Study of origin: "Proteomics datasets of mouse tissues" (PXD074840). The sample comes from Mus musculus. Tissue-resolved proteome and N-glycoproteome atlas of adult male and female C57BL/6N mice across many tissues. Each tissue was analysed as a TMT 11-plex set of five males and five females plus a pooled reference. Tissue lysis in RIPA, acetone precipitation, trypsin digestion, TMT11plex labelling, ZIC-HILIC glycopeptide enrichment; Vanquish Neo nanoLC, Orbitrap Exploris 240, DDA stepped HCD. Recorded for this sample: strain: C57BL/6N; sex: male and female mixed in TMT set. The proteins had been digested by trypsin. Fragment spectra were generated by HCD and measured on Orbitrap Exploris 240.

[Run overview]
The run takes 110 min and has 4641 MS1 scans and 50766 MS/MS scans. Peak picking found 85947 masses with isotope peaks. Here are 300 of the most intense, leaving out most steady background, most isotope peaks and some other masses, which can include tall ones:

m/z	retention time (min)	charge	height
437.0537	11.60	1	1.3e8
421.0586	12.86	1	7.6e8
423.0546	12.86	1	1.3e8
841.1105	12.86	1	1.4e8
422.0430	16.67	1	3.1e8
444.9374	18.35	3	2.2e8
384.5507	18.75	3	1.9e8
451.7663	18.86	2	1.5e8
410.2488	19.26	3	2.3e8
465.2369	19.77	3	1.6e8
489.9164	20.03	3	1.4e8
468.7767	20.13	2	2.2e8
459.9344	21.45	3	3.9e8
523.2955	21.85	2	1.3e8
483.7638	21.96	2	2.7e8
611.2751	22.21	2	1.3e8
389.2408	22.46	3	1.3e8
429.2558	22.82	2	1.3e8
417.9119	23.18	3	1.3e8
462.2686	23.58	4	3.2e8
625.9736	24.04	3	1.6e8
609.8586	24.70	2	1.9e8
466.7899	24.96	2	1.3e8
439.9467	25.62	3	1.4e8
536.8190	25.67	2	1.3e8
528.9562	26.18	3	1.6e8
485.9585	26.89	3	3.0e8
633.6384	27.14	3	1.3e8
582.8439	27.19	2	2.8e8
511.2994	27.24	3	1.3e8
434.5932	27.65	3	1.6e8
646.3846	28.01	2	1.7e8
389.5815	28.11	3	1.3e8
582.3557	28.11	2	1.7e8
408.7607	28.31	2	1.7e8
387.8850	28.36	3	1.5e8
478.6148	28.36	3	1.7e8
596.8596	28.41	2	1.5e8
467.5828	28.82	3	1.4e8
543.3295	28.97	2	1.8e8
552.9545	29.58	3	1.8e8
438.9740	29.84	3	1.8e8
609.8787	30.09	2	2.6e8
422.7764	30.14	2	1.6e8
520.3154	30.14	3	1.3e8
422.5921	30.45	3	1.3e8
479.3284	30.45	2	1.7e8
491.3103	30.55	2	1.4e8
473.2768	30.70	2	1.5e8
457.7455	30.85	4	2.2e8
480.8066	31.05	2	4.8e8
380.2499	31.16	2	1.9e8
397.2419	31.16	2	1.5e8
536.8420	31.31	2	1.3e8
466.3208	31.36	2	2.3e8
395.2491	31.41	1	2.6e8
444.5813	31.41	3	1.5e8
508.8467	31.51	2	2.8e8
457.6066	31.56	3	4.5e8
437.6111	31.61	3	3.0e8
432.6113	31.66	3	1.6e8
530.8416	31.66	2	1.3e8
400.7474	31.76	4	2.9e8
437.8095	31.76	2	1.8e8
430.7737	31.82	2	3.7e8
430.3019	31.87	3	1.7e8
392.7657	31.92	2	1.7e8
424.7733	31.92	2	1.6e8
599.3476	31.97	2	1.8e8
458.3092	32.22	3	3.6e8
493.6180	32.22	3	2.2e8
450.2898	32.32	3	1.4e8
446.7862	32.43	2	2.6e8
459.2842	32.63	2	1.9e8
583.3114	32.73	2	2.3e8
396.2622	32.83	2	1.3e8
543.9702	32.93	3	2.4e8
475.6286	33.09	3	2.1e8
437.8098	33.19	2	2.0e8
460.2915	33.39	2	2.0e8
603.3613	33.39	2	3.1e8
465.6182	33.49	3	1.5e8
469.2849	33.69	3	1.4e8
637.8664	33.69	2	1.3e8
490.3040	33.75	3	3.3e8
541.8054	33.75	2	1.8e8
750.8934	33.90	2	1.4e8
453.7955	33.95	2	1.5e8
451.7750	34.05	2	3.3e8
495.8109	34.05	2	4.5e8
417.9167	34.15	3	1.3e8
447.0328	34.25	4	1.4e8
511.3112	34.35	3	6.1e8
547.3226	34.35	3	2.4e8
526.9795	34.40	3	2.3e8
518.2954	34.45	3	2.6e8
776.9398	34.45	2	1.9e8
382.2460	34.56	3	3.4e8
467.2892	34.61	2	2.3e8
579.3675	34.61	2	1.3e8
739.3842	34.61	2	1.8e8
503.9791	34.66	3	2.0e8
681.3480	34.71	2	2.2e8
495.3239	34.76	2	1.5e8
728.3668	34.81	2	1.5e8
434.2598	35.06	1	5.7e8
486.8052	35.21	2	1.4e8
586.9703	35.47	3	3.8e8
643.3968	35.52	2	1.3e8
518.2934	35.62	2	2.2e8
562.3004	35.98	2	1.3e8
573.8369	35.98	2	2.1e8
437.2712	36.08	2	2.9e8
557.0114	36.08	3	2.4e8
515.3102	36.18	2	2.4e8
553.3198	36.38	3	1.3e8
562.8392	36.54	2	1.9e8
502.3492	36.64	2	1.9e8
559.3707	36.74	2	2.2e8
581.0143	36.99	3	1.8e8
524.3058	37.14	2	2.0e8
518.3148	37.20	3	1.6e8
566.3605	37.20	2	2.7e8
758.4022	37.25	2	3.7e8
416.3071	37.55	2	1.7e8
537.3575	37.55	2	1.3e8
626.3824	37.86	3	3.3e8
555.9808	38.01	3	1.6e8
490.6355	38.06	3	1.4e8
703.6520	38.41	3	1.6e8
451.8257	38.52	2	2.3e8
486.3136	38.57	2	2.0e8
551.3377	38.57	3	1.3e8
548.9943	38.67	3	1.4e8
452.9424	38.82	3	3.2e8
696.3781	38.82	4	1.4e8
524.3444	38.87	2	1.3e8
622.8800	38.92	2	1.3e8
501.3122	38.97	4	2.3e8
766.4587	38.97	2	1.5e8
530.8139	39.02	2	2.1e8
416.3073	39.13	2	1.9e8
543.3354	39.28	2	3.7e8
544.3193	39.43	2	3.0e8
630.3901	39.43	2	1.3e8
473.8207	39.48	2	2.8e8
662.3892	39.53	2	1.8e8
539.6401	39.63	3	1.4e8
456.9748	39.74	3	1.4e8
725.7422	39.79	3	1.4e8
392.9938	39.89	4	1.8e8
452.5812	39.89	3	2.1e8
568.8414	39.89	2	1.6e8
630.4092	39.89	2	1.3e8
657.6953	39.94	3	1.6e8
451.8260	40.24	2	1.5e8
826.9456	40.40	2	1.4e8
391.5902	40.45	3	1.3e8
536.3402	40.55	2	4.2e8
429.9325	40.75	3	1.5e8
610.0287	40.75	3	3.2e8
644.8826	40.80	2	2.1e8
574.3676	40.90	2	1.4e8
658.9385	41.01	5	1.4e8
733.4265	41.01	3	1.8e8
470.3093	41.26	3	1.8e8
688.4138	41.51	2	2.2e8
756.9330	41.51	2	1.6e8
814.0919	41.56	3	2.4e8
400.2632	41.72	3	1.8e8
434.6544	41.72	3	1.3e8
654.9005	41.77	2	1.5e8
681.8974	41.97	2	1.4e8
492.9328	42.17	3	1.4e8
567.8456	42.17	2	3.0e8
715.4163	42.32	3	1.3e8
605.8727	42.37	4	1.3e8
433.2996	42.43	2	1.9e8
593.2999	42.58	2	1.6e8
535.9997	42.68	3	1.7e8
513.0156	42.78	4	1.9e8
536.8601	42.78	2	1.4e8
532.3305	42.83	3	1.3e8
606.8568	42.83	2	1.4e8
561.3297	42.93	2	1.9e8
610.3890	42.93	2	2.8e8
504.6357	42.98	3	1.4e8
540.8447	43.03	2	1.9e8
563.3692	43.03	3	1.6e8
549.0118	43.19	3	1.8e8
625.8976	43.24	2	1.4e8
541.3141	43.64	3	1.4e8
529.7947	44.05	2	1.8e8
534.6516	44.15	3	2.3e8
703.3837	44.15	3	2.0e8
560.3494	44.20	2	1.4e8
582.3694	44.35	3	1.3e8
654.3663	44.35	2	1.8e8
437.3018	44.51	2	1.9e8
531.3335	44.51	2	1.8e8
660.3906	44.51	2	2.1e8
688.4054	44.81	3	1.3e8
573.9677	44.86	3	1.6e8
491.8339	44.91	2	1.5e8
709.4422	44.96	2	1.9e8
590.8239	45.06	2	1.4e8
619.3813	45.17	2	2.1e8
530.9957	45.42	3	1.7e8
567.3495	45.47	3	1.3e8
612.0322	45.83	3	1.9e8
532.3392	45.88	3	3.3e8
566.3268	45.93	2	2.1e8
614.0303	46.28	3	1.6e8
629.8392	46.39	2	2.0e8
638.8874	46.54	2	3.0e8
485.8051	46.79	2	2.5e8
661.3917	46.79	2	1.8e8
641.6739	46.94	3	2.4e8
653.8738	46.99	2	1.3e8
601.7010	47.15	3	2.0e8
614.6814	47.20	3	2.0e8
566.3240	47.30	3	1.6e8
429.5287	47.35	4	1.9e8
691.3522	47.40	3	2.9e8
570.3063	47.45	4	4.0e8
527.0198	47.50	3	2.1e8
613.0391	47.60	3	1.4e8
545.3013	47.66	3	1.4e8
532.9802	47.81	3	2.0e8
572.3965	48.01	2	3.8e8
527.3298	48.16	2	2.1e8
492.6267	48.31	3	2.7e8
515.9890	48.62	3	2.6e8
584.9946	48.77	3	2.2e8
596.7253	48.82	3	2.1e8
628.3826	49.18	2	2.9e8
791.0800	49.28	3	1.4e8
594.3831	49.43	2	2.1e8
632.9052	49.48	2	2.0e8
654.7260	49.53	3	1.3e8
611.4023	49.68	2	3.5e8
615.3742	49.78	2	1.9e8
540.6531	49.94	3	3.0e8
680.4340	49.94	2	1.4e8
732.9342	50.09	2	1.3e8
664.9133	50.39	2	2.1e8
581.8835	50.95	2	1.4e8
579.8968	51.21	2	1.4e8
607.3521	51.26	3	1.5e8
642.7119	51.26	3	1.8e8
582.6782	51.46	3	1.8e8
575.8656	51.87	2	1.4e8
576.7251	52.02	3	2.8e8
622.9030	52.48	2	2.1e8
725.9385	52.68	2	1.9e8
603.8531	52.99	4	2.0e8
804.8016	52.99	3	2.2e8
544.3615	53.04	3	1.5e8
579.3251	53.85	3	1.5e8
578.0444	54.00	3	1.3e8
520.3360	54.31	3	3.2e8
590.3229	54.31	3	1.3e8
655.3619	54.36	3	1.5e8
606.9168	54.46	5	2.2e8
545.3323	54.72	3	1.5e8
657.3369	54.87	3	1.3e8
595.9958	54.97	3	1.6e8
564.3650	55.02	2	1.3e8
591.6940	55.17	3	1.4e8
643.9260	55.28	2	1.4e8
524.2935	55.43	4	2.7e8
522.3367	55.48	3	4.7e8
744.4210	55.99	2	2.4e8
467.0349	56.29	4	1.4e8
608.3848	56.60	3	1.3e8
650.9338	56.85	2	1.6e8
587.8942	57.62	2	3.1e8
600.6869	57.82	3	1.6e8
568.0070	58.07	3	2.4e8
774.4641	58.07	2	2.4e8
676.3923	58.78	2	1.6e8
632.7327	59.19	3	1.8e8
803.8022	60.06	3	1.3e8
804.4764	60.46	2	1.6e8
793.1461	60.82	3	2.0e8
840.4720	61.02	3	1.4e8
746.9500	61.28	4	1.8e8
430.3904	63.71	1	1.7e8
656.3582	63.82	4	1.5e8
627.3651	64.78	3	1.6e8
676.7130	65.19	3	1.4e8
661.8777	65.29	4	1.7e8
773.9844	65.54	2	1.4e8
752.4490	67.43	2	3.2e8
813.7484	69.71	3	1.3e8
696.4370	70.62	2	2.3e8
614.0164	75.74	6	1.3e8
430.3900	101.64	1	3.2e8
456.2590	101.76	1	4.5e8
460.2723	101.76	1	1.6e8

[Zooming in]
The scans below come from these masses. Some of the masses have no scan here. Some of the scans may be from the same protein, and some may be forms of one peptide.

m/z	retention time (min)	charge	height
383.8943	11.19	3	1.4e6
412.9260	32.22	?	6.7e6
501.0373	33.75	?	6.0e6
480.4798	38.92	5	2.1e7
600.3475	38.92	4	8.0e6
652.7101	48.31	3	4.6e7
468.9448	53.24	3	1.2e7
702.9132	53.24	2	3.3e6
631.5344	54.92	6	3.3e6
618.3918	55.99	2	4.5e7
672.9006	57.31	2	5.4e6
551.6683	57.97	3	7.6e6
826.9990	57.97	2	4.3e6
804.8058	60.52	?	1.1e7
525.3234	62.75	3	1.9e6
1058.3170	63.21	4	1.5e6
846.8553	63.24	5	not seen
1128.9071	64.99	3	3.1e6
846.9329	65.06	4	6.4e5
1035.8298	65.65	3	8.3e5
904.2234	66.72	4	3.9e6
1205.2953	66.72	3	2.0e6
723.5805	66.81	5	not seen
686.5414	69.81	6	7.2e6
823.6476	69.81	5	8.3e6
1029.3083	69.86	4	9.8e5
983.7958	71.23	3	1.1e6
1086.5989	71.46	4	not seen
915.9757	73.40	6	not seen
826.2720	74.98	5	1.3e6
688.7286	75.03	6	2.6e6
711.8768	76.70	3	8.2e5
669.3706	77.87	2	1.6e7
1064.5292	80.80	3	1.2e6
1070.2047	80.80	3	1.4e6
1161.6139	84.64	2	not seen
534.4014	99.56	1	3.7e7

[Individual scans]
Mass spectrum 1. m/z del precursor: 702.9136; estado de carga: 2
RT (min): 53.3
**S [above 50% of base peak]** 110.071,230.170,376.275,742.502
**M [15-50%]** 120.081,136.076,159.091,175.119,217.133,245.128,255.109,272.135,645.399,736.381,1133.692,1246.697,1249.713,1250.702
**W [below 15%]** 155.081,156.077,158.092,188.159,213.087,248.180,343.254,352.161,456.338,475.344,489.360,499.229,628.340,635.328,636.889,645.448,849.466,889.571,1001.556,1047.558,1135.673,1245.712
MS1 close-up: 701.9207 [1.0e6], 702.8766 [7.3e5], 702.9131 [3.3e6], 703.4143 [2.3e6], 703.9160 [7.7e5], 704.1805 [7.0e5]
Peptide call: DRPFFPGLVK(tmt) (0.99)
Assigned peaks: imm(F) at 120.081 | tag ion at 230.170 | b2-17 at 255.109 | b2 at 272.135 | b3-17 at 352.161 | y1 at 376.275 | y2 at 475.344 | b4-17 at 499.229 | y9-17^2 at 636.889 | y9^2 at 645.399 | y4 at 645.448 | y5 at 742.502 | y6 at 889.571 | y8 at 1133.692

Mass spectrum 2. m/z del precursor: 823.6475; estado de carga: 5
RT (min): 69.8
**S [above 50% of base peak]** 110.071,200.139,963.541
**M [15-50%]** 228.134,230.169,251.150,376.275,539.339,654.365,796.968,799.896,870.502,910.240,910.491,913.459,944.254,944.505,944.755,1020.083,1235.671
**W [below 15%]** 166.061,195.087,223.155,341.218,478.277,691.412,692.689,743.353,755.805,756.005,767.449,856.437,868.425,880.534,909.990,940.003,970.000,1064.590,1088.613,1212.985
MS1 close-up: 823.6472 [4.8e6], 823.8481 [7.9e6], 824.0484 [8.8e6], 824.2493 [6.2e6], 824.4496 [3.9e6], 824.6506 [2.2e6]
Peptide call: NIIHGSDSVESAEK(tmt)EIHLWFK(tmt)PEELIDYK(tmt) (0.99)
Assigned peaks: imm(H) at 110.071 | int(HG) at 195.087 | a2 at 200.139 | int(IH-28) at 223.155 | b2 at 228.134 | tag ion at 230.169 | int(IH) at 251.150 | b3 at 341.218 | y1 at 376.275 | b4 at 478.277 | y2 at 539.339 | y3 at 654.365 | int(WFK(tmt)) at 691.412 | b17^3 at 692.689 | y4 at 767.449 | y9^2 at 796.968 | y10^2 at 870.502 | y5 at 880.534 | b15^2 at 913.459 | y11^2 at 963.541 | b16^2 at 970.000 | y12^2 at 1020.083 | y20^3 at 1064.590 | y13^2 at 1088.613 | y25^3 at 1212.985 | y8 at 1235.671

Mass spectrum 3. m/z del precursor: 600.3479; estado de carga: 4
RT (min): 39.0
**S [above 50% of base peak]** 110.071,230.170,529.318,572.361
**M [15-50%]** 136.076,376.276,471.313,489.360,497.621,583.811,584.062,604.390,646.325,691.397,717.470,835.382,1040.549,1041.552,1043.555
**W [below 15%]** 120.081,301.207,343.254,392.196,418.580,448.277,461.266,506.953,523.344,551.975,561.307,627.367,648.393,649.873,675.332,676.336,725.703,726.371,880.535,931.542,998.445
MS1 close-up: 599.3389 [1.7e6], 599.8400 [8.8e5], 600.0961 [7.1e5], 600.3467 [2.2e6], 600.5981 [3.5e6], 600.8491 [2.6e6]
Peptide call: (tmt)-ASEEHLK(tmt)QHYIDLK(tmt) (0.99)
Assigned peaks: imm(H) at 110.071 | imm(Y) at 136.076 | tag ion at 230.170 | b1 at 301.207 | y1 at 376.276 | b5^2 at 392.196 | b7^3 at 418.580 | b8^3 at 461.266 | y2 at 489.360 | b9^3 at 506.953 | b10^3 at 561.307 | y3 at 604.390 | b7^2 at 627.367 | b4 at 646.325 | b8^2 at 691.397 | y4 at 717.470 | y5 at 880.535

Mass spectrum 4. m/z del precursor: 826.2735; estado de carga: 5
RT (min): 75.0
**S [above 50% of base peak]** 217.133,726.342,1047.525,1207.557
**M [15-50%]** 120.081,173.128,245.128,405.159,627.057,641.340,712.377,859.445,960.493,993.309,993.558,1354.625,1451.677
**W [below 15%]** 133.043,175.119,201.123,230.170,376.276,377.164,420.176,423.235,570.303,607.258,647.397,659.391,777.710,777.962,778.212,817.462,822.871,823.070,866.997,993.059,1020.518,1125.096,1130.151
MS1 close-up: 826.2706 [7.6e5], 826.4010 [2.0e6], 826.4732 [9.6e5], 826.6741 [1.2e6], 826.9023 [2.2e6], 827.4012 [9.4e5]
Peptide call: (tmt)-FLQASEDLLK(tmt)EHYTDLK(tmt)DRPFFTGLVK(tmt) (0.60)
Assigned peaks: imm(F) at 120.081 | tag ion at 230.170 | y1 at 376.276 | y12^3 at 627.057 | y9^2 at 647.397 | precursor-17^5 at 822.871 | precursor-17^5 isotope at 823.070 | b11^2 at 866.997 | b7 at 1020.518 | b15^2 at 1125.096

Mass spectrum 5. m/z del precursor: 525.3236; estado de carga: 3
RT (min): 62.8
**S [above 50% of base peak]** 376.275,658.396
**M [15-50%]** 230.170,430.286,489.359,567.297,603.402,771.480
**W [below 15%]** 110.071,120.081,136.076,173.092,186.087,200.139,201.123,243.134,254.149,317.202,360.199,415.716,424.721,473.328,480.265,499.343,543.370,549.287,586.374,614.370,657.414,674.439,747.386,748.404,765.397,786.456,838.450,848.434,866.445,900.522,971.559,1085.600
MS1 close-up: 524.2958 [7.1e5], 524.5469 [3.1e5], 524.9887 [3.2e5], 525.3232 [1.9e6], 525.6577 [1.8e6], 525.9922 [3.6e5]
Peptide call: (tmt)-SLLDLEANIK(tmt) (0.99)
Assigned peaks: int(AN) at 186.087 | tag ion at 230.170 | int(LE) at 243.134 | b1 at 317.202 | y1 at 376.275 | b2 at 430.286 | y2 at 489.359 | b3 at 543.370 | y3-17 at 586.374 | y3 at 603.402 | y4-17 at 657.414 | b4 at 658.396 | y4 at 674.439 | b5 at 771.480 | y5-17 at 786.456 | b6 at 900.522 | b7 at 971.559 | b8 at 1085.600

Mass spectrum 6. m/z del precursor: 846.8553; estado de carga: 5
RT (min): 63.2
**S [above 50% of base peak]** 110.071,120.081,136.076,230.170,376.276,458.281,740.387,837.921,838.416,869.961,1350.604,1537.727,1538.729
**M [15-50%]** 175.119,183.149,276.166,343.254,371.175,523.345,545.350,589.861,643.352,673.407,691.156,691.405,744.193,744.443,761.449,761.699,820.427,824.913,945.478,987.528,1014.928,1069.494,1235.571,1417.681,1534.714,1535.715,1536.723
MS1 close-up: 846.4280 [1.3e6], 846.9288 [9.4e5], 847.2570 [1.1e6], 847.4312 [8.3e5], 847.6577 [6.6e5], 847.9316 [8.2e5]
Peptide call: (tmt)-TTIQGQEINAPIC(cam)ISPTAFHSIAWADGEK(tmt)STAK(tmt) (0.60)
Assigned peaks: imm(H) at 110.071 | imm(F) at 120.081 | tag ion at 230.170 | int(PIC(cam)) at 371.175 | y1 at 376.276 | b3 at 545.350 | y7^2 at 589.861 | b4 at 673.407 | b7 at 987.528

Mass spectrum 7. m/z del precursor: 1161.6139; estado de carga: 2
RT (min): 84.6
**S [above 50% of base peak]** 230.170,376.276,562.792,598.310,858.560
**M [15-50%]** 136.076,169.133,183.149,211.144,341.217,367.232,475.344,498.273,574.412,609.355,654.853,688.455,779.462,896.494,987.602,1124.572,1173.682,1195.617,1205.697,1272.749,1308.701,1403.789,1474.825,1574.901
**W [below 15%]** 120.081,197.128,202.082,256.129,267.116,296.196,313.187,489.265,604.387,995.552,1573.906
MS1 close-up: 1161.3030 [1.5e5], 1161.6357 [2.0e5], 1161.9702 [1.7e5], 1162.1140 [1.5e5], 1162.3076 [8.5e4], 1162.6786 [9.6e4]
Peptide call: YMNSGPVVAMVWEGLNVVK(tmt) (0.99)
Assigned peaks: imm(Y) at 136.076 | tag ion at 230.170 | a2 at 267.116 | int(PVV) at 296.196 | int(NVV) at 313.187 | int(PVVA) at 367.232 | y1 at 376.276 | y2 at 475.344 | int(PVVAM) at 498.273 | y3 at 574.412 | y4 at 688.455 | y6 at 858.560 | y7 at 987.602 | y8 at 1173.682 | y9 at 1272.749 | y10 at 1403.789 | y11 at 1474.825 | y12 at 1573.906 | y12 isotope at 1574.901

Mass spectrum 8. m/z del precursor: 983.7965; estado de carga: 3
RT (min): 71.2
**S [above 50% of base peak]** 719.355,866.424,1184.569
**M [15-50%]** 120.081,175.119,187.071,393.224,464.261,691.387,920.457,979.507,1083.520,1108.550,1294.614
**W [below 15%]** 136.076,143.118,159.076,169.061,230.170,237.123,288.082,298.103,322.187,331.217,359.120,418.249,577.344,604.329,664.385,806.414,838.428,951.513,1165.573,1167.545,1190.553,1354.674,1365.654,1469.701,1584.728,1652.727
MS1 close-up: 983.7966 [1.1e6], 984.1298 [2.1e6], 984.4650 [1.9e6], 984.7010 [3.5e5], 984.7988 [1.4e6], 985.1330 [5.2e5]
Peptide call: (tmt)-TSWDFIEGEADDGITYNDNLAAFR (0.99)
Assigned peaks: imm(F) at 120.081 | imm(Y) at 136.076 | int(EG-28) at 159.076 | int(EG-18) at 169.061 | y1 at 175.119 | int(EG) at 187.071 | tag ion at 230.170 | int(DDG) at 288.082 | y2 at 322.187 | b1 at 331.217 | int(ADDG) at 359.120 | y3 at 393.224 | b2 at 418.249 | y4 at 464.261 | y5 at 577.344 | b3 at 604.329 | y6 at 691.387 | b4 at 719.355 | y7 at 806.414 | a5 at 838.428 | b5 at 866.424 | y8 at 920.457 | a6 at 951.513 | b6 at 979.507 | y9 at 1083.520 | b7 at 1108.550 | b8 at 1165.573 | y10-17 at 1167.545 | y10 at 1184.569 | b9 at 1294.614 | y12 at 1354.674 | b10 at 1365.654 | y13 at 1469.701 | y14 at 1584.728 | b13 at 1652.727

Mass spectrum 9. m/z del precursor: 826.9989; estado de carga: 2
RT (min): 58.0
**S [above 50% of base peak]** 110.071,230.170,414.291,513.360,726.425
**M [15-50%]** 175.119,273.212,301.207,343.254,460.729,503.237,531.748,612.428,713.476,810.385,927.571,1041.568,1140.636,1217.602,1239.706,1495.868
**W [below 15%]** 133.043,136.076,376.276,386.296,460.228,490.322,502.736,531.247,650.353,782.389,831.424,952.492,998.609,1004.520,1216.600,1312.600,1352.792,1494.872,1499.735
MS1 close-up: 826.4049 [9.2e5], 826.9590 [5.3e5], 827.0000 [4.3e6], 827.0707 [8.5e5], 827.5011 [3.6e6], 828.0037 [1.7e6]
Peptide call: (tmt)-ALVVTVDAPVLGNR (0.99)
Assigned peaks: y1 at 175.119 | tag ion at 230.170 | a1 at 273.212 | b1 at 301.207 | a2 at 386.296 | b2 at 414.291 | b3 at 513.360 | b4 at 612.428 | b5 at 713.476 | y7 at 726.425 | b7 at 927.571 | b8 at 998.609 | y10 at 1041.568 | y11 at 1140.636 | y12 at 1239.706 | y13 at 1352.792
Another precursor seems to contribute: (tmt)-IFC(cam)C(cam)HGGLSPDLQSMEQIR (3+, m/z 826.40): b2 at 490.322 | b3 at 650.353 | b4 at 810.385 | y8 at 1004.520 | y10 at 1216.600

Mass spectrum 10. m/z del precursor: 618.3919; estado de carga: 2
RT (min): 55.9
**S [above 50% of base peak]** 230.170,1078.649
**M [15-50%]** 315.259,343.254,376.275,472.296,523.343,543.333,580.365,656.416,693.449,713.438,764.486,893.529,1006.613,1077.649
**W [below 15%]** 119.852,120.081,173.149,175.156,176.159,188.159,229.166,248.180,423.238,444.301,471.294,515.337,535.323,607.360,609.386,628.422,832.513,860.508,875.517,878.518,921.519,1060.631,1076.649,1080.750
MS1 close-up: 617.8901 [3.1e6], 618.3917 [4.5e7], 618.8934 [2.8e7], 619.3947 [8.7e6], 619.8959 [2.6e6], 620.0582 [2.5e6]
Peptide call: (tmt)-IEALGFK(tmt) (0.99)
Assigned peaks: imm(F) at 120.081 | tag ion at 230.170 | a1 at 315.259 | b1 at 343.254 | y1 at 376.275 | a2 at 444.301 | b2 at 472.296 | a3 at 515.337 | y2 at 523.343 | b3 at 543.333 | y3 at 580.365 | precursor-18^2 at 609.386 | a4 at 628.422 | b4 at 656.416 | y4 at 693.449 | b5 at 713.438 | y5 at 764.486 | a6 at 832.513 | b6 at 860.508 | y6-18 at 875.517 | y6 at 893.529

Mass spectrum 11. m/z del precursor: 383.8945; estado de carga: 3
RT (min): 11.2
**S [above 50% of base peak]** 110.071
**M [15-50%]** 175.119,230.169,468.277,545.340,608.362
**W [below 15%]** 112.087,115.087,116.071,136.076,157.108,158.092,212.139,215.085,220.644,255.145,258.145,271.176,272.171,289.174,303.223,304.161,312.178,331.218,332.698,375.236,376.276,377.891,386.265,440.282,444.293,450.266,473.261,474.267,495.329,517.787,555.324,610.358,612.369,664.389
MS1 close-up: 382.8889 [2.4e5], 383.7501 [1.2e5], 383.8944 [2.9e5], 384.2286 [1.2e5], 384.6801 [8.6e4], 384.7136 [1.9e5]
Peptide call: (tmt)-THHTGVIR (0.99)
Assigned peaks: imm(H) at 110.071 | imm(R-17) at 112.087 | y1-18 at 157.108 | y1-17 at 158.092 | y1 at 175.119 | tag ion at 230.169 | int(TGV) at 258.145 | y2-17 at 271.176 | a1 at 303.223 | b1 at 331.218 | y6-18^2 at 332.698 | precursor-18^3 at 377.891 | a2 at 440.282 | y4 at 444.293 | b2-18 at 450.266 | b2 at 468.277 | y5 at 545.340 | y6-18 at 664.389

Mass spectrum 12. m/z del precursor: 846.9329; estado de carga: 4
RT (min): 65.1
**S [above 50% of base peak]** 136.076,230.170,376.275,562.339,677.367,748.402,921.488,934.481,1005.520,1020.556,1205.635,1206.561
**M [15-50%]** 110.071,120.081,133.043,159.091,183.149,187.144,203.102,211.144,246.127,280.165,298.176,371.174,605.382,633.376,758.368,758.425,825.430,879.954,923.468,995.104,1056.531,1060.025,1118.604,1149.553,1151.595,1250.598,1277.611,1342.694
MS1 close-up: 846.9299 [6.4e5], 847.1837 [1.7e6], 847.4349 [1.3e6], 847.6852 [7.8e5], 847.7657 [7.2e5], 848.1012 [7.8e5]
Peptide call: TTIQGQEINAPIC(cam)ISPTAFHSIAWADGEK(tmt) (0.99)
Assigned peaks: imm(H) at 110.071 | imm(F) at 120.081 | imm(C(cam)) at 133.043 | imm(W) at 159.091 | int(PI-28) at 183.149 | b2 at 203.102 | int(PI) at 211.144 | tag ion at 230.170 | b3-18 at 298.176 | int(PIC(cam)) at 371.174 | y1 at 376.275 | y3 at 562.339 | y4 at 677.367 | y5 at 748.402 | b7 at 758.368 | y14^2 at 879.954 | y15^2 at 923.468 | y6 at 934.481 | y7 at 1005.520 | b10 at 1056.531 | y17^2 at 1060.025 | y8 at 1118.604 | y9 at 1205.635 | y10 at 1342.694

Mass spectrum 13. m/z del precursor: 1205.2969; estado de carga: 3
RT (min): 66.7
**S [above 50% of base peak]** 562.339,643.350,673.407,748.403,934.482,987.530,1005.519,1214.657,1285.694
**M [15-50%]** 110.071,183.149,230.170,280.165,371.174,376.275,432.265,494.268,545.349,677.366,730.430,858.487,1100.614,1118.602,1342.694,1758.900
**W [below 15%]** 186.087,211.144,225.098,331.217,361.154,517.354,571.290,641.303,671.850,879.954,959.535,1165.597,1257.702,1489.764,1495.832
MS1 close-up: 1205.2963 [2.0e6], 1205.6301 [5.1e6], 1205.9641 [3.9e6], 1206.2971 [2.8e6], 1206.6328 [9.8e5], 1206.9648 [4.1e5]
Relative to scan 12, this peptide measures about 229.17 Da heavier. Recurring here: that scan's y3, y4, y5, y6, y7, y8, y10 and y14^2. Shifted by that mass: scan 12's b2 to 432.265, b7 to 987.530, b10 to 1285.694.
Peptide call: (tmt)-TTIQGQEINAPIC(cam)ISPTAFHSIAWADGEK(tmt) (0.99)
Assigned peaks: imm(H) at 110.071 | int(PI-28) at 183.149 | int(QG) at 186.087 | int(PI) at 211.144 | int(HS) at 225.098 | tag ion at 230.170 | b1 at 331.217 | int(C(cam)IS) at 361.154 | int(PIC(cam)) at 371.174 | y1 at 376.275 | b2 at 432.265 | a3 at 517.354 | b3 at 545.349 | y3 at 562.339 | int(PIC(cam)IS) at 571.290 | int(PTAFHS) at 641.303 | y10^2 at 671.850 | b4 at 673.407 | y4 at 677.366 | b5 at 730.430 | y5 at 748.403 | b6 at 858.487 | y14^2 at 879.954 | y6 at 934.482 | a7 at 959.535 | b7 at 987.530 | y7 at 1005.519 | b8 at 1100.614 | y8 at 1118.602 | b9 at 1214.657 | a10 at 1257.702 | b10 at 1285.694 | y10 at 1342.694 | y11 at 1489.764 | b12 at 1495.832 | y14 at 1758.900

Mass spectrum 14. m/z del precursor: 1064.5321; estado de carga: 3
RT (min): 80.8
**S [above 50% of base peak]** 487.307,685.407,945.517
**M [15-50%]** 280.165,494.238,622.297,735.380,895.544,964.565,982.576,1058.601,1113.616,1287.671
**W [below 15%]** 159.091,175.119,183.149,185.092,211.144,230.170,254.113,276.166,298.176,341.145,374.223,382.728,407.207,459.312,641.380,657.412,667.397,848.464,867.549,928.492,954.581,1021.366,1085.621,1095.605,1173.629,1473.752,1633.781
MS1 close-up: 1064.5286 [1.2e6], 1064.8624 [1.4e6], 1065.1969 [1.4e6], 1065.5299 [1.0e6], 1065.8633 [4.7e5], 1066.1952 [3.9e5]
Peptide call: (tmt)-SGLPTPLSMPSSSSC(cam)WNDLPLLQSMTR (0.99)
Assigned peaks: imm(W) at 159.091 | y1 at 175.119 | int(LP-28) at 183.149 | int(PS) at 185.092 | int(LP) at 211.144 | tag ion at 230.170 | y2 at 276.166 | int(PLS-18) at 280.165 | int(PLS) at 298.176 | b2 at 374.223 | y3 at 407.207 | a3 at 459.312 | b3 at 487.307 | y4 at 494.238 | y5 at 622.297 | a5 at 657.412 | b5-18 at 667.397 | b5 at 685.407 | y6 at 735.380 | y7 at 848.464 | a7 at 867.549 | b7 at 895.544 | y8-17 at 928.492 | y8 at 945.517 | a8 at 954.581 | b8-18 at 964.565 | b8 at 982.576 | y9 at 1058.601 | a9 at 1085.621 | b9-18 at 1095.605 | b9 at 1113.616 | y10 at 1173.629 | y11 at 1287.671 | y12 at 1473.752 | y13 at 1633.781

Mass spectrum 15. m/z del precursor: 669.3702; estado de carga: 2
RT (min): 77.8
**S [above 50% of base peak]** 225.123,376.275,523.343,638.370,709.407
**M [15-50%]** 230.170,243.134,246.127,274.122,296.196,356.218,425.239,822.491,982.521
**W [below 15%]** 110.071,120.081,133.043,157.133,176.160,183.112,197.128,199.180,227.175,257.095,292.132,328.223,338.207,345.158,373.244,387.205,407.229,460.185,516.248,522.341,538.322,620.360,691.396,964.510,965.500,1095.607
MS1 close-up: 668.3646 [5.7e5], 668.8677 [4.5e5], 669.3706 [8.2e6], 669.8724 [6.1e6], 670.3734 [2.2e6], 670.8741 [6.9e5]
Peptide call: (ac)-SLLC(cam)LADFK(tmt) (0.99)
Assigned peaks: imm(F) at 120.081 | imm(C(cam)) at 133.043 | int(LL-28) at 199.180 | b2-18 at 225.123 | int(LL) at 227.175 | tag ion at 230.170 | b2 at 243.134 | int(LC(cam)-28) at 246.127 | int(LC(cam)) at 274.122 | a3 at 328.223 | b3-18 at 338.207 | int(C(cam)LA) at 345.158 | b3 at 356.218 | y1 at 376.275 | int(LLC(cam)) at 387.205 | int(C(cam)LAD) at 460.185 | b4 at 516.248 | y2 at 523.343 | y3-18 at 620.360 | y3 at 638.370 | y4-18 at 691.396 | y4 at 709.407 | y5 at 822.491 | y6-18 at 964.510 | y6-17 at 965.500 | y6 at 982.521 | y7 at 1095.607

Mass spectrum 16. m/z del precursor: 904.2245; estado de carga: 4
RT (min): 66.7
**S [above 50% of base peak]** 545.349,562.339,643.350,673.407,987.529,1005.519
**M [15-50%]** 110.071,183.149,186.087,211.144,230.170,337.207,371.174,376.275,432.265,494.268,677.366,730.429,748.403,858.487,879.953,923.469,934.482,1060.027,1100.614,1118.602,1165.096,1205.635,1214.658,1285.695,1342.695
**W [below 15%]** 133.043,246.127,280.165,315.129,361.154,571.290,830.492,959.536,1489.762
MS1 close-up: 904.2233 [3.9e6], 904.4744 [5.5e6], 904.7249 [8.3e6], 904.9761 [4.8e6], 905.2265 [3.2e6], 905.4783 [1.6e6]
Same neutral mass as scan 13, at another charge and at about the same time. Shared peaks include that scan's y4, y5, y6, y7, y8, y10, y11 and y14^2.
Peptide call: (tmt)-TTIQGQEINAPIC(cam)ISPTAFHSIAWADGEK(tmt) (0.99)
Assigned peaks: imm(H) at 110.071 | imm(C(cam)) at 133.043 | int(PI-28) at 183.149 | int(QG) at 186.087 | int(PI) at 211.144 | tag ion at 230.170 | int(GQE) at 315.129 | int(C(cam)IS) at 361.154 | int(PIC(cam)) at 371.174 | y1 at 376.275 | b2 at 432.265 | b3 at 545.349 | y3 at 562.339 | int(PIC(cam)IS) at 571.290 | b4 at 673.407 | y4 at 677.366 | b5 at 730.429 | y5 at 748.403 | a6 at 830.492 | b6 at 858.487 | y14^2 at 879.953 | y15^2 at 923.469 | y6 at 934.482 | a7 at 959.536 | b7 at 987.529 | y7 at 1005.519 | y17^2 at 1060.027 | b8 at 1100.614 | y8 at 1118.602 | y19^2 at 1165.096 | y9 at 1205.635 | b9 at 1214.658 | b10 at 1285.695 | y10 at 1342.695 | y11 at 1489.762

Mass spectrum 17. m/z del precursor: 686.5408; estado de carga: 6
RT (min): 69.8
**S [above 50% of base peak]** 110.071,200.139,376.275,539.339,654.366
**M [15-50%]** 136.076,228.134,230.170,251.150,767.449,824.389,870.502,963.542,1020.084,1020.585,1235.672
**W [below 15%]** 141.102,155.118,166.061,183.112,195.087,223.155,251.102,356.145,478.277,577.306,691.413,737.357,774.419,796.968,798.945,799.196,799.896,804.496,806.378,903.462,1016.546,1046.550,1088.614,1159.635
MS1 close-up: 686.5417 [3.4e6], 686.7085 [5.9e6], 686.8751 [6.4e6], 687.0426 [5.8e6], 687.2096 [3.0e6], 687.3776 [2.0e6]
Same neutral mass as scan 2, at another charge and at about the same time. The peaks in common include scan 2's y3, y4, y8, y9^2, y10^2, y11^2, y12^2 and y13^2.
Peptide call: NIIHGSDSVESAEK(tmt)EIHLWFK(tmt)PEELIDYK(tmt) (0.99)
Assigned peaks: imm(H) at 110.071 | imm(Y) at 136.076 | int(HG) at 195.087 | a2 at 200.139 | int(IH-28) at 223.155 | b2 at 228.134 | tag ion at 230.170 | int(IH) at 251.150 | int(PEE) at 356.145 | y1 at 376.275 | b4 at 478.277 | y2 at 539.339 | y3 at 654.366 | int(WFK(tmt)) at 691.413 | b7 at 737.357 | y4 at 767.449 | y9^2 at 796.968 | int(LWFK(tmt)) at 804.496 | b8-18 at 806.378 | b8 at 824.389 | y10^2 at 870.502 | y11^2 at 963.542 | y12^2 at 1020.084 | y12^2 isotope at 1020.585 | y13^2 at 1088.614 | y8 at 1235.672

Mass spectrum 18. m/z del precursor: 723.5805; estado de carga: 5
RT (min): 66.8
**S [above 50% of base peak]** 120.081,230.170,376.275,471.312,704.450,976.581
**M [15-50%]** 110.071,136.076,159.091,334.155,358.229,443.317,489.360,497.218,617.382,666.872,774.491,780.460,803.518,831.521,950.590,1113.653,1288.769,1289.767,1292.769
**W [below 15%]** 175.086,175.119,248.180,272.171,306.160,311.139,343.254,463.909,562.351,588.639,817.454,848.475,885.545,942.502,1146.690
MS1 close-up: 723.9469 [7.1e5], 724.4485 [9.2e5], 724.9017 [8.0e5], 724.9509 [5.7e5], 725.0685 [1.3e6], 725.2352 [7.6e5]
Peptide call: (tmt)-TTIQGQEINAPIC(cam)ISPTAFHSIAWADGEK(tmt) (0.45)
Assigned peaks: imm(H) at 110.071 | imm(F) at 120.081 | imm(W) at 159.091 | tag ion at 230.170 | y1 at 376.275 | y3 at 562.351
Another precursor seems to contribute: (tmt)-AGIPVFAWK(tmt) (2+, m/z 723.95): b2 at 358.229 | b3 at 471.312 | y4 at 780.460 | b7 at 885.545 | y6 at 976.581 | y8 at 1146.690

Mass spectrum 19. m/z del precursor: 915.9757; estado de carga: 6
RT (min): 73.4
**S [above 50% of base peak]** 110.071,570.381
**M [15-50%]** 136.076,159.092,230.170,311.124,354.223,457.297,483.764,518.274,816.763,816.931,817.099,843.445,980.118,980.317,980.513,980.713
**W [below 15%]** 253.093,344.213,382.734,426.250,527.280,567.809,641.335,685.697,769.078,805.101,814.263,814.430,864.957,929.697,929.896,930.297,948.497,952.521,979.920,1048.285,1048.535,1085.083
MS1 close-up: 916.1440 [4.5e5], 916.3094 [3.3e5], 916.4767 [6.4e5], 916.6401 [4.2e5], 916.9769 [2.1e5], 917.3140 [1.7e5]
Peptide call: (tmt)-NIIHGSDSVESAEK(tmt)EIHLWFK(tmt)PEELIDYK(tmt)SC(cam)AHDWVYE (0.90)
Assigned peaks: imm(H) at 110.071 | imm(Y) at 136.076 | imm(W) at 159.092 | tag ion at 230.170 | int(HD) at 253.093 | y2 at 311.124 | b1 at 344.213 | b4^2 at 354.223 | b5^2 at 382.734 | b6^2 at 426.250 | b2 at 457.297 | b7^2 at 483.764 | b8-18^2 at 518.274 | b8^2 at 527.280 | b9-18^2 at 567.809 | b3 at 570.381 | b10^2 at 641.335 | b15^3 at 685.697 | b17^3 at 769.078

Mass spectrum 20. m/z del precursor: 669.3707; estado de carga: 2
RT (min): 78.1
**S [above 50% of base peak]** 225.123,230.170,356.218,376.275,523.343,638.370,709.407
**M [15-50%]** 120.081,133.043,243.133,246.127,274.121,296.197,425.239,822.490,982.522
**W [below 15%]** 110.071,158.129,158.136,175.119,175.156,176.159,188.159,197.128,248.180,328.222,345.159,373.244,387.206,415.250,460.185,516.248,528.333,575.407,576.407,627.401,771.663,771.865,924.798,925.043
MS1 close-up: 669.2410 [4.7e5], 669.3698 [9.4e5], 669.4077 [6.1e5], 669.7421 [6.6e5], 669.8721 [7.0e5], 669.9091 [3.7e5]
The same precursor as scan 15 and at about the same time. The peaks in common include that scan's b3, b4, y1, y2, y3, y4, y5 and y6.
Peptide call: (ac)-SLLC(cam)LADFK(tmt) (0.99)
Assigned peaks: imm(F) at 120.081 | imm(C(cam)) at 133.043 | b2-18 at 225.123 | tag ion at 230.170 | b2 at 243.133 | int(LC(cam)-28) at 246.127 | int(LC(cam)) at 274.121 | a3 at 328.222 | int(C(cam)LA) at 345.159 | b3 at 356.218 | y1 at 376.275 | int(LLC(cam)) at 387.206 | int(C(cam)LAD) at 460.185 | b4 at 516.248 | y2 at 523.343 | y3 at 638.370 | y4 at 709.407 | y5 at 822.490 | y6 at 982.522

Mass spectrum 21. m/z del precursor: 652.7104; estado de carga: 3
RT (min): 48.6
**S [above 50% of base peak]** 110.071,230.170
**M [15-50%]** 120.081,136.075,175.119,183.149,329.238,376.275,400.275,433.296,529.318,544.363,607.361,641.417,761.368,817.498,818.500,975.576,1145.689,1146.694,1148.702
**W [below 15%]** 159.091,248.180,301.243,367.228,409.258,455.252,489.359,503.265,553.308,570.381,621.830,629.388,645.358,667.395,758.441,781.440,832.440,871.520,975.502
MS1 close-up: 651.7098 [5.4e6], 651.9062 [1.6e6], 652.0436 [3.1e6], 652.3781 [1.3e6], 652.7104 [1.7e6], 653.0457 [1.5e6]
Peptide call: unidentified

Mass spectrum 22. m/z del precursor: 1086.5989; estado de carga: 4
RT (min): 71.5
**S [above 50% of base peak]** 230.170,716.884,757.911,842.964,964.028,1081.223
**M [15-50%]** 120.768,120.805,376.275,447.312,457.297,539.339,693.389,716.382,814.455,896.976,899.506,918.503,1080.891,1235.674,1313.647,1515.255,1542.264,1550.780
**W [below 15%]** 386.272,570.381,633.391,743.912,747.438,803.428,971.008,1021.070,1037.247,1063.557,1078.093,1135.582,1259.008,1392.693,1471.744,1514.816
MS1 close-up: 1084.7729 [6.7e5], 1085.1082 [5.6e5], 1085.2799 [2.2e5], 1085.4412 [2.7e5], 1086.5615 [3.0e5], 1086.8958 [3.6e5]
Relative to scan 17, this peptide measures about 229.17 Da heavier. The peaks in common include scan 17's y1, y2 and y8. Shifted by that mass: that scan's b2 to 457.297.
Peptide call: (tmt)-NIIHGSDSVESAEK(tmt)EIHLWFK(tmt)PEELIDYK(tmt) (0.60)
Assigned peaks: tag ion at 230.170 | y1 at 376.275 | b2 at 457.297 | y2 at 539.339 | b3 at 570.381 | b5-17 at 747.438 | y8 at 1235.674

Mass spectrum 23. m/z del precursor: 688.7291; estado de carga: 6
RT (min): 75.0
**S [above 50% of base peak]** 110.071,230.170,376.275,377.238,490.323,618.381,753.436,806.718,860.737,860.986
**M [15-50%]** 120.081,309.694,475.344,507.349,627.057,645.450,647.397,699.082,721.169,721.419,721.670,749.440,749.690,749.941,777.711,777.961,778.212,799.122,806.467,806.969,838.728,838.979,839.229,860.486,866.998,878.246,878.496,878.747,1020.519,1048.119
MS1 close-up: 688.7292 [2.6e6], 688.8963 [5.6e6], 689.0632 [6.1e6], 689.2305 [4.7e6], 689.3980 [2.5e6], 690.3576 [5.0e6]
Peptide call: (tmt)-FLQASEDLLK(tmt)EHYTDLK(tmt)DRPFFTGLVK(tmt) (0.90)
Assigned peaks: imm(H) at 110.071 | imm(F) at 120.081 | tag ion at 230.170 | y1 at 376.275 | b1 at 377.238 | y2 at 475.344 | b2 at 490.323 | b3 at 618.381 | y12^3 at 627.057 | y4 at 645.450 | y9^2 at 647.397 | y14^3 at 699.082 | y15^3 at 753.436 | y16^3 at 799.122 | b11^2 at 866.998 | b7 at 1020.519 | y14^2 at 1048.119

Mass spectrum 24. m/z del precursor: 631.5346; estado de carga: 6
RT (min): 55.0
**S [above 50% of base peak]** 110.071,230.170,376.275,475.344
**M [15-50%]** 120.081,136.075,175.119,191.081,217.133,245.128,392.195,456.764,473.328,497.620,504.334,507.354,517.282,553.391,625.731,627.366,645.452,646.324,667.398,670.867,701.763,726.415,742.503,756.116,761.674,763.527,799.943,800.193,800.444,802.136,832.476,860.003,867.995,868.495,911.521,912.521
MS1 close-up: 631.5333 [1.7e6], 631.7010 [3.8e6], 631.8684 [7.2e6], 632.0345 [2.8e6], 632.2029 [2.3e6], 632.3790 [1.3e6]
Relative to scan 3, the neutral mass is about 1385.80 Da heavier. The peaks in common include scan 3's b4, b5^2, b7^2 and y1.
Peptide call: (tmt)-ASEEHLK(tmt)QHYIDLK(tmt)DRPFFPGLVK(tmt) (0.99)
Assigned peaks: imm(H) at 110.071 | imm(F) at 120.081 | imm(Y) at 136.075 | int(PF-28) at 217.133 | tag ion at 230.170 | int(PF) at 245.128 | y1 at 376.275 | b5^2 at 392.195 | y2 at 475.344 | b3 at 517.282 | y12^3 at 625.731 | b7^2 at 627.366 | y4 at 645.452 | b4 at 646.324 | y14^3 at 701.763 | y5 at 742.503 | y15^3 at 756.116

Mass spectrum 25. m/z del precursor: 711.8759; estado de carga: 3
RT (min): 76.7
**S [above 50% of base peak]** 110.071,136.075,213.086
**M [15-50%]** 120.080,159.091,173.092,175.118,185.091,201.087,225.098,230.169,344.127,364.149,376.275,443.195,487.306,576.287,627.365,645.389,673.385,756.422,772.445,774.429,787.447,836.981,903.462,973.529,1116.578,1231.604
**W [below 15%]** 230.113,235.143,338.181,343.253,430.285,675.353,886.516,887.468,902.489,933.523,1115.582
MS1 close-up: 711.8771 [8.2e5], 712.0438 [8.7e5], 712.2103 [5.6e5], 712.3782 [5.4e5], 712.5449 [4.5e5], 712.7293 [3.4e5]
Peptide call: none found

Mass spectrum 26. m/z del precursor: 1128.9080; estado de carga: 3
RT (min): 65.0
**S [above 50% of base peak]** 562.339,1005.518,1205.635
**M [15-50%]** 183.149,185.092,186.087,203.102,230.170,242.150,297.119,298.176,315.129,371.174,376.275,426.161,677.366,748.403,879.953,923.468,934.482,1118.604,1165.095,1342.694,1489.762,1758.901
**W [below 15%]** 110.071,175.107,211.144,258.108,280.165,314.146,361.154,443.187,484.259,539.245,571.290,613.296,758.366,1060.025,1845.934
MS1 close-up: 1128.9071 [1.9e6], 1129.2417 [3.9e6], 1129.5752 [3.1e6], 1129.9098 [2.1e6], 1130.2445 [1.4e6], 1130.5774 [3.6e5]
Same neutral mass as scan 12, at another charge and at about the same time. Shared peaks include that scan's y6, y7, y8, y9, y10, y14^2, y15^2 and y17^2.
Peptide call: TTIQGQEINAPIC(cam)ISPTAFHSIAWADGEK(tmt) (0.99)
Assigned peaks: imm(H) at 110.071 | a2 at 175.107 | int(PI-28) at 183.149 | b2-18 at 185.092 | int(QG) at 186.087 | b2 at 203.102 | int(PI) at 211.144 | tag ion at 230.170 | int(IQ) at 242.150 | int(QE) at 258.108 | int(GQE-18) at 297.119 | b3-18 at 298.176 | int(QGQ) at 314.146 | int(GQE) at 315.129 | int(C(cam)IS) at 361.154 | int(PIC(cam)) at 371.174 | y1 at 376.275 | int(QGQE) at 443.187 | int(PIC(cam)I) at 484.259 | y3 at 562.339 | int(PIC(cam)IS) at 571.290 | y4 at 677.366 | y5 at 748.403 | b7 at 758.366 | y14^2 at 879.953 | y15^2 at 923.468 | y6 at 934.482 | y7 at 1005.518 | y17^2 at 1060.025 | y8 at 1118.604 | y19^2 at 1165.095 | y9 at 1205.635 | y10 at 1342.694 | y11 at 1489.762 | y14 at 1758.901 | y15 at 1845.934

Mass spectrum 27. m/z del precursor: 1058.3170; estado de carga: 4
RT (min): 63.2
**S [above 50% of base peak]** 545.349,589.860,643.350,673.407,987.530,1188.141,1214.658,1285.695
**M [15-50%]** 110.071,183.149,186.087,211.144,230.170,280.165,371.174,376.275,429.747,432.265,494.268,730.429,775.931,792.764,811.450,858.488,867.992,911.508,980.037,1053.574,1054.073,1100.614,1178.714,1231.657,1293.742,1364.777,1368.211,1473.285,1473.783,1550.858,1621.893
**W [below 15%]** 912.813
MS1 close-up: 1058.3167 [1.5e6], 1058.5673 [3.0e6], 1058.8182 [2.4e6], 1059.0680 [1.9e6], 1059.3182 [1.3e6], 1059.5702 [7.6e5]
Relative to scan 16, the neutral mass is about 616.37 Da heavier. Shared peaks include that scan's b4, b5, b6, b7, b8, b9, b10 and y1. Moved by the same mass: scan 16's y3 to 1178.714 (y7 here), y4 to 1293.742 (y8 here), y5 to 1364.777 (y9 here), y6 to 1550.858 (y10 here), y7 to 1621.893 (y11 here).
Peptide call: (tmt)-TTIQGQEINAPIC(cam)ISPTAFHSIAWADGEK(tmt)STAK(tmt) (0.99)
Assigned peaks: imm(H) at 110.071 | int(PI-28) at 183.149 | int(QG) at 186.087 | int(PI) at 211.144 | tag ion at 230.170 | int(PIC(cam)) at 371.174 | y1 at 376.275 | b2 at 432.265 | b3 at 545.349 | y7^2 at 589.860 | b4 at 673.407 | b5 at 730.429 | y10^2 at 775.931 | y11^2 at 811.450 | b6 at 858.488 | y12^2 at 867.992 | y13^2 at 911.508 | y14^2 at 980.037 | b7 at 987.530 | y15^2 at 1053.574 | y15^2 isotope at 1054.073 | b8 at 1100.614 | y7 at 1178.714 | y18^2 at 1188.141 | b9 at 1214.658 | y19^2 at 1231.657 | b10 at 1285.695 | y8 at 1293.742 | y9 at 1364.777 | y21^2 at 1368.211 | y23^2 at 1473.285 | y23^2 isotope at 1473.783 | y10 at 1550.858 | y11 at 1621.893

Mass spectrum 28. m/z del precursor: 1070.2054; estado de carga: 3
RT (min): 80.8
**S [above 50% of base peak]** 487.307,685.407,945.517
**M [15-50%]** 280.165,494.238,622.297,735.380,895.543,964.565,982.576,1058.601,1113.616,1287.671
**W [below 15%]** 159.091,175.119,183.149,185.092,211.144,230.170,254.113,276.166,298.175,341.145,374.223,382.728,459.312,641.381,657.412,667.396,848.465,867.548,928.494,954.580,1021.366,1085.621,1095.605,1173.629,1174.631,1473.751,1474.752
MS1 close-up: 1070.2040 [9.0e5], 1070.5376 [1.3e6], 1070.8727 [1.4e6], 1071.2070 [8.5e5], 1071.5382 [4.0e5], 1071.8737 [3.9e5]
Peptide call: (tmt)-SGLPTPLSMP(ox)SSSSC(cam)WNDLPLLQSMTR via the M+1 peak (0.85)
Assigned peaks: imm(W) at 159.091 | y1 at 175.119 | int(LP-28) at 183.149 | int(LP) at 211.144 | tag ion at 230.170 | y2 at 276.166 | int(PLS-18) at 280.165 | int(PLS) at 298.175 | b2 at 374.223 | a3 at 459.312 | b3 at 487.307 | y4 at 494.238 | y5 at 622.297 | a5 at 657.412 | b5-18 at 667.396 | b5 at 685.407 | y6 at 735.380 | y7 at 848.465 | a7 at 867.548 | b7 at 895.543 | y8-17 at 928.494 | y8 at 945.517 | a8 at 954.580 | b8-18 at 964.565 | b8 at 982.576 | y9 at 1058.601 | a9 at 1085.621 | b9-18 at 1095.605 | b9 at 1113.616 | y10 at 1173.629 | y10 isotope at 1174.631 | y11 at 1287.671 | y12 at 1473.751 | y12 isotope at 1474.752

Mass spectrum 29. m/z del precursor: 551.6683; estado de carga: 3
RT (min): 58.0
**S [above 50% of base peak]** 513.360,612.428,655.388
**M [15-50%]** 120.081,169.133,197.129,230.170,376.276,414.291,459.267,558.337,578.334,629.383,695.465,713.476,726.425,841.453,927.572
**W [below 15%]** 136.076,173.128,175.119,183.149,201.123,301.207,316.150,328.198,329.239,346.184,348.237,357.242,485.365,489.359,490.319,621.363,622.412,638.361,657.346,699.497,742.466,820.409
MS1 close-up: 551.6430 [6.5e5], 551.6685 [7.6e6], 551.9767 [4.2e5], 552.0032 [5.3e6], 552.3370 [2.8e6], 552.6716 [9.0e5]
Same neutral mass as scan 9, in a different charge state and at about the same time. Shared peaks include that scan's b1, b2, b3, b4, b5, b7, y1 and y7.
Peptide call: (tmt)-ALVVTVDAPVLGNR (0.99)
Assigned peaks: int(PV-28) at 169.133 | int(VT-28) at 173.128 | y1 at 175.119 | int(PV) at 197.129 | int(VT) at 201.123 | tag ion at 230.170 | b1 at 301.207 | int(TVD) at 316.150 | y6^2 at 328.198 | y3 at 346.184 | b2 at 414.291 | y4 at 459.267 | a3 at 485.365 | b3 at 513.360 | y5 at 558.337 | b4 at 612.428 | y6-17 at 638.361 | y6 at 655.388 | b5-18 at 695.465 | b5 at 713.476 | y7 at 726.425 | y8 at 841.453 | b7 at 927.572

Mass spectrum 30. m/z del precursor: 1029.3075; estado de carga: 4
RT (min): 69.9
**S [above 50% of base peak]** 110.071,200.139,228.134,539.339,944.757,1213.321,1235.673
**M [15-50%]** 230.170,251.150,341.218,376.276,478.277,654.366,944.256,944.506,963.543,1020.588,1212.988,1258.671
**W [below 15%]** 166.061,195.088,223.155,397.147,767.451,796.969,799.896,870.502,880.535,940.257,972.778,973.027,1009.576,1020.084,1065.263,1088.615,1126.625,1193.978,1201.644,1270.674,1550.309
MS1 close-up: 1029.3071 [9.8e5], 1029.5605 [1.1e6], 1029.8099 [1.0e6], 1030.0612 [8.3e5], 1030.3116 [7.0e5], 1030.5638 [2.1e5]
Same neutral mass as scan 2, at another charge and at about the same time. Shared peaks include scan 2's y5, y8, y9^2, y10^2, y11^2, y12^2, y13^2 and y25^3.
Peptide call: NIIHGSDSVESAEK(tmt)EIHLWFK(tmt)PEELIDYK(tmt) (0.99)
Assigned peaks: imm(H) at 110.071 | int(HG) at 195.088 | a2 at 200.139 | int(IH-28) at 223.155 | b2 at 228.134 | tag ion at 230.170 | int(IH) at 251.150 | b3 at 341.218 | y1 at 376.276 | int(HGSD) at 397.147 | b4 at 478.277 | y2 at 539.339 | y3 at 654.366 | y4 at 767.451 | y9^2 at 796.969 | y10^2 at 870.502 | y5 at 880.535 | y26^4 at 944.256 | y26^4 isotope at 944.506 | y26^4 2nd isotope at 944.757 | y11^2 at 963.543 | y6 at 1009.576 | y12^2 at 1020.084 | y12^2 isotope at 1020.588 | y13^2 at 1088.615 | y22^3 at 1126.625 | y24^3 at 1193.978 | y25^3 at 1212.988 | y25^3 isotope at 1213.321 | y8 at 1235.673 | y26^3 at 1258.671

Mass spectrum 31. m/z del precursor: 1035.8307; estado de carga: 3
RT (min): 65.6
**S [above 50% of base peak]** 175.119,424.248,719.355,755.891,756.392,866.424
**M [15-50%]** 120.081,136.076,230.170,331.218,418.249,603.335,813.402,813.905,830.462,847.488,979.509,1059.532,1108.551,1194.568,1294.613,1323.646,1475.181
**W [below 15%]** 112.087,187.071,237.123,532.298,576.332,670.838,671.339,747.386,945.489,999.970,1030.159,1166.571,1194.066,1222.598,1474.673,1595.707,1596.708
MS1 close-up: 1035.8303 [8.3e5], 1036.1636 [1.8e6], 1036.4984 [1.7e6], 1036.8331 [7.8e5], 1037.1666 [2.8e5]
Against scan 8, this peptide measures about 156.10 Da heavier. Shared peaks include scan 8's b1, b2, b4, b5, b6, b7, b9 and y1. Moved by the same mass: that scan's y6 to 847.488 (y7 here).
Peptide call: (tmt)-TSWDFIEGEADDGITYNDNLAAFRR (0.99)
Assigned peaks: imm(R-17) at 112.087 | imm(F) at 120.081 | imm(Y) at 136.076 | y1 at 175.119 | int(EG) at 187.071 | tag ion at 230.170 | b1 at 331.218 | b2 at 418.249 | y7^2 at 424.248 | y4-17 at 532.298 | a3 at 576.332 | y5-17 at 603.335 | y11^2 at 670.838 | y11^2 isotope at 671.339 | b4 at 719.355 | y13^2 at 755.891 | y13^2 isotope at 756.392 | y14^2 at 813.402 | y14^2 isotope at 813.905 | y7-17 at 830.462 | y7 at 847.488 | b5 at 866.424 | y8-17 at 945.489 | b6 at 979.509 | precursor-17^3 at 1030.159 | y9-17 at 1059.532 | b7 at 1108.551 | y21^2 at 1194.066 | y21^2 isotope at 1194.568 | y10-17 at 1222.598 | b9 at 1294.613 | y11-17 at 1323.646 | b12 at 1595.707 | b12 isotope at 1596.708

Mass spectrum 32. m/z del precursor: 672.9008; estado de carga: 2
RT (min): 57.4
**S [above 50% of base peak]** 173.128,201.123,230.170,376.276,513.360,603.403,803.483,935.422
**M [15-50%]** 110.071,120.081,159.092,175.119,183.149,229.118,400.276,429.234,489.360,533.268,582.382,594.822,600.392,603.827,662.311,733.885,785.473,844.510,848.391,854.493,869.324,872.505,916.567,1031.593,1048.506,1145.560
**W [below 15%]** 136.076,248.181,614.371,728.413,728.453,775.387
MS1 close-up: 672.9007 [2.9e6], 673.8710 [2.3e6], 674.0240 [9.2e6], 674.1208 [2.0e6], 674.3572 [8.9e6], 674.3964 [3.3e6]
Against scan 5, the neutral mass is about 229.16 Da lighter. The peaks in common include scan 5's y1, y2 and y3. Shifted by that mass: that scan's b2 to 201.123, b4 to 429.234.
Peptide call: SLLDLEANIK(tmt) (0.99)
Assigned peaks: a2 at 173.128 | b2 at 201.123 | tag ion at 230.170 | y1 at 376.276 | b4 at 429.234 | y2 at 489.360 | y3 at 603.403 | y5-18 at 785.473 | y5 at 803.483 | y6 at 916.567 | y7 at 1031.593

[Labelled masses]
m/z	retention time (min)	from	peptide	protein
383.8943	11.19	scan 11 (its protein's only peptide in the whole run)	(tmt)-THHTGVIR	Iba57 (rests on one peptide)
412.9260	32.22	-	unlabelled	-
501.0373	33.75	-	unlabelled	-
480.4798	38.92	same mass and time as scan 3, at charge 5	(tmt)-ASEEHLK(tmt)QHYIDLK(tmt)	Nme1nme2
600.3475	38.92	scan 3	(tmt)-ASEEHLK(tmt)QHYIDLK(tmt)	Nme1nme2
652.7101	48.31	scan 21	unlabelled	-
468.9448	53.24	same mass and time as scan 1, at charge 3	DRPFFPGLVK(tmt)	Nme1nme2
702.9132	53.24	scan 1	DRPFFPGLVK(tmt)	Nme1nme2
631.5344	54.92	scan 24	(tmt)-ASEEHLK(tmt)QHYIDLK(tmt)DRPFFPGLVK(tmt)	Nme1nme2
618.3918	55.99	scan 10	(tmt)-IEALGFK(tmt)	Hao2
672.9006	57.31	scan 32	SLLDLEANIK(tmt)	Hao2
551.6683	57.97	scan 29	(tmt)-ALVVTVDAPVLGNR	Hao2
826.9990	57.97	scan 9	(tmt)-ALVVTVDAPVLGNR	Hao2
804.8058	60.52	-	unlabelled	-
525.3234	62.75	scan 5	(tmt)-SLLDLEANIK(tmt)	Hao2
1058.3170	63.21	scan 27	(tmt)-TTIQGQEINAPIC(cam)ISPTAFHSIAWADGEK(tmt)STAK(tmt)	Hao2
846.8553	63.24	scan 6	(tmt)-TTIQGQEINAPIC(cam)ISPTAFHSIAWADGEK(tmt)STAK(tmt) (uncertain)	Hao2, if the peptide is right
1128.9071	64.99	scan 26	TTIQGQEINAPIC(cam)ISPTAFHSIAWADGEK(tmt)	Hao2
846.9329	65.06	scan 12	TTIQGQEINAPIC(cam)ISPTAFHSIAWADGEK(tmt)	Hao2
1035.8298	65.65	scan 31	(tmt)-TSWDFIEGEADDGITYNDNLAAFRR	Hao2
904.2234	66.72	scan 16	(tmt)-TTIQGQEINAPIC(cam)ISPTAFHSIAWADGEK(tmt)	Hao2
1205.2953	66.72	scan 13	(tmt)-TTIQGQEINAPIC(cam)ISPTAFHSIAWADGEK(tmt)	Hao2
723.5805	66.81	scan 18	(tmt)-TTIQGQEINAPIC(cam)ISPTAFHSIAWADGEK(tmt) (only a guess)	Hao2, if the peptide is right
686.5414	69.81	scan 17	NIIHGSDSVESAEK(tmt)EIHLWFK(tmt)PEELIDYK(tmt)	Nme1nme2
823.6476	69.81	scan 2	NIIHGSDSVESAEK(tmt)EIHLWFK(tmt)PEELIDYK(tmt)	Nme1nme2
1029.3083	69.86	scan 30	NIIHGSDSVESAEK(tmt)EIHLWFK(tmt)PEELIDYK(tmt)	Nme1nme2
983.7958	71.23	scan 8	(tmt)-TSWDFIEGEADDGITYNDNLAAFR	Hao2
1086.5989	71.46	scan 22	(tmt)-NIIHGSDSVESAEK(tmt)EIHLWFK(tmt)PEELIDYK(tmt) (uncertain)	Nme1nme2, if the peptide is right
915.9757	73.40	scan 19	(tmt)-NIIHGSDSVESAEK(tmt)EIHLWFK(tmt)PEELIDYK(tmt)SC(cam)AHDWVYE	Nme1nme2
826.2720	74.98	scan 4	(tmt)-FLQASEDLLK(tmt)EHYTDLK(tmt)DRPFFTGLVK(tmt) (uncertain)	Nme1nme2, if the peptide is right
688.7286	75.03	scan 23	(tmt)-FLQASEDLLK(tmt)EHYTDLK(tmt)DRPFFTGLVK(tmt)	Nme1nme2
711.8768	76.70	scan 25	unlabelled	-
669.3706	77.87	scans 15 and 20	(ac)-SLLC(cam)LADFK(tmt)	Hao2
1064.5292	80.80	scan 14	(tmt)-SGLPTPLSMPSSSSC(cam)WNDLPLLQSMTR	Hao2
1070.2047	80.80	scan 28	(tmt)-SGLPTPLSMP(ox)SSSSC(cam)WNDLPLLQSMTR via the M+1 peak	Hao2
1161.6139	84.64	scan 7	YMNSGPVVAMVWEGLNVVK(tmt)	Nme1nme2
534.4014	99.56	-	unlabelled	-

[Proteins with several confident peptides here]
- Scans 1, 2, 3, 7, 17, 19, 23, 24 and 30: 7 peptides of Nucleoside diphosphate kinase (Nme1nme2, E9PZF0). These scans cover residues 40-66, 158-200 and 230-267 of its 267 residues. Scans 4 and 22 may belong here too.
- Scans 5, 8, 9, 10, 12, 13, 14, 15, 16, 20, 26, 27, 28, 29, 31 and 32: 9 peptides of 2-Hydroxyacid oxidase 2 (Hao2, Q9NYQ2). These scans cover residues 2-10, 20-44, 62-94, 145-165, 171-180 and 192-218 of its 353 residues. Scans 6 and 18 may belong here too.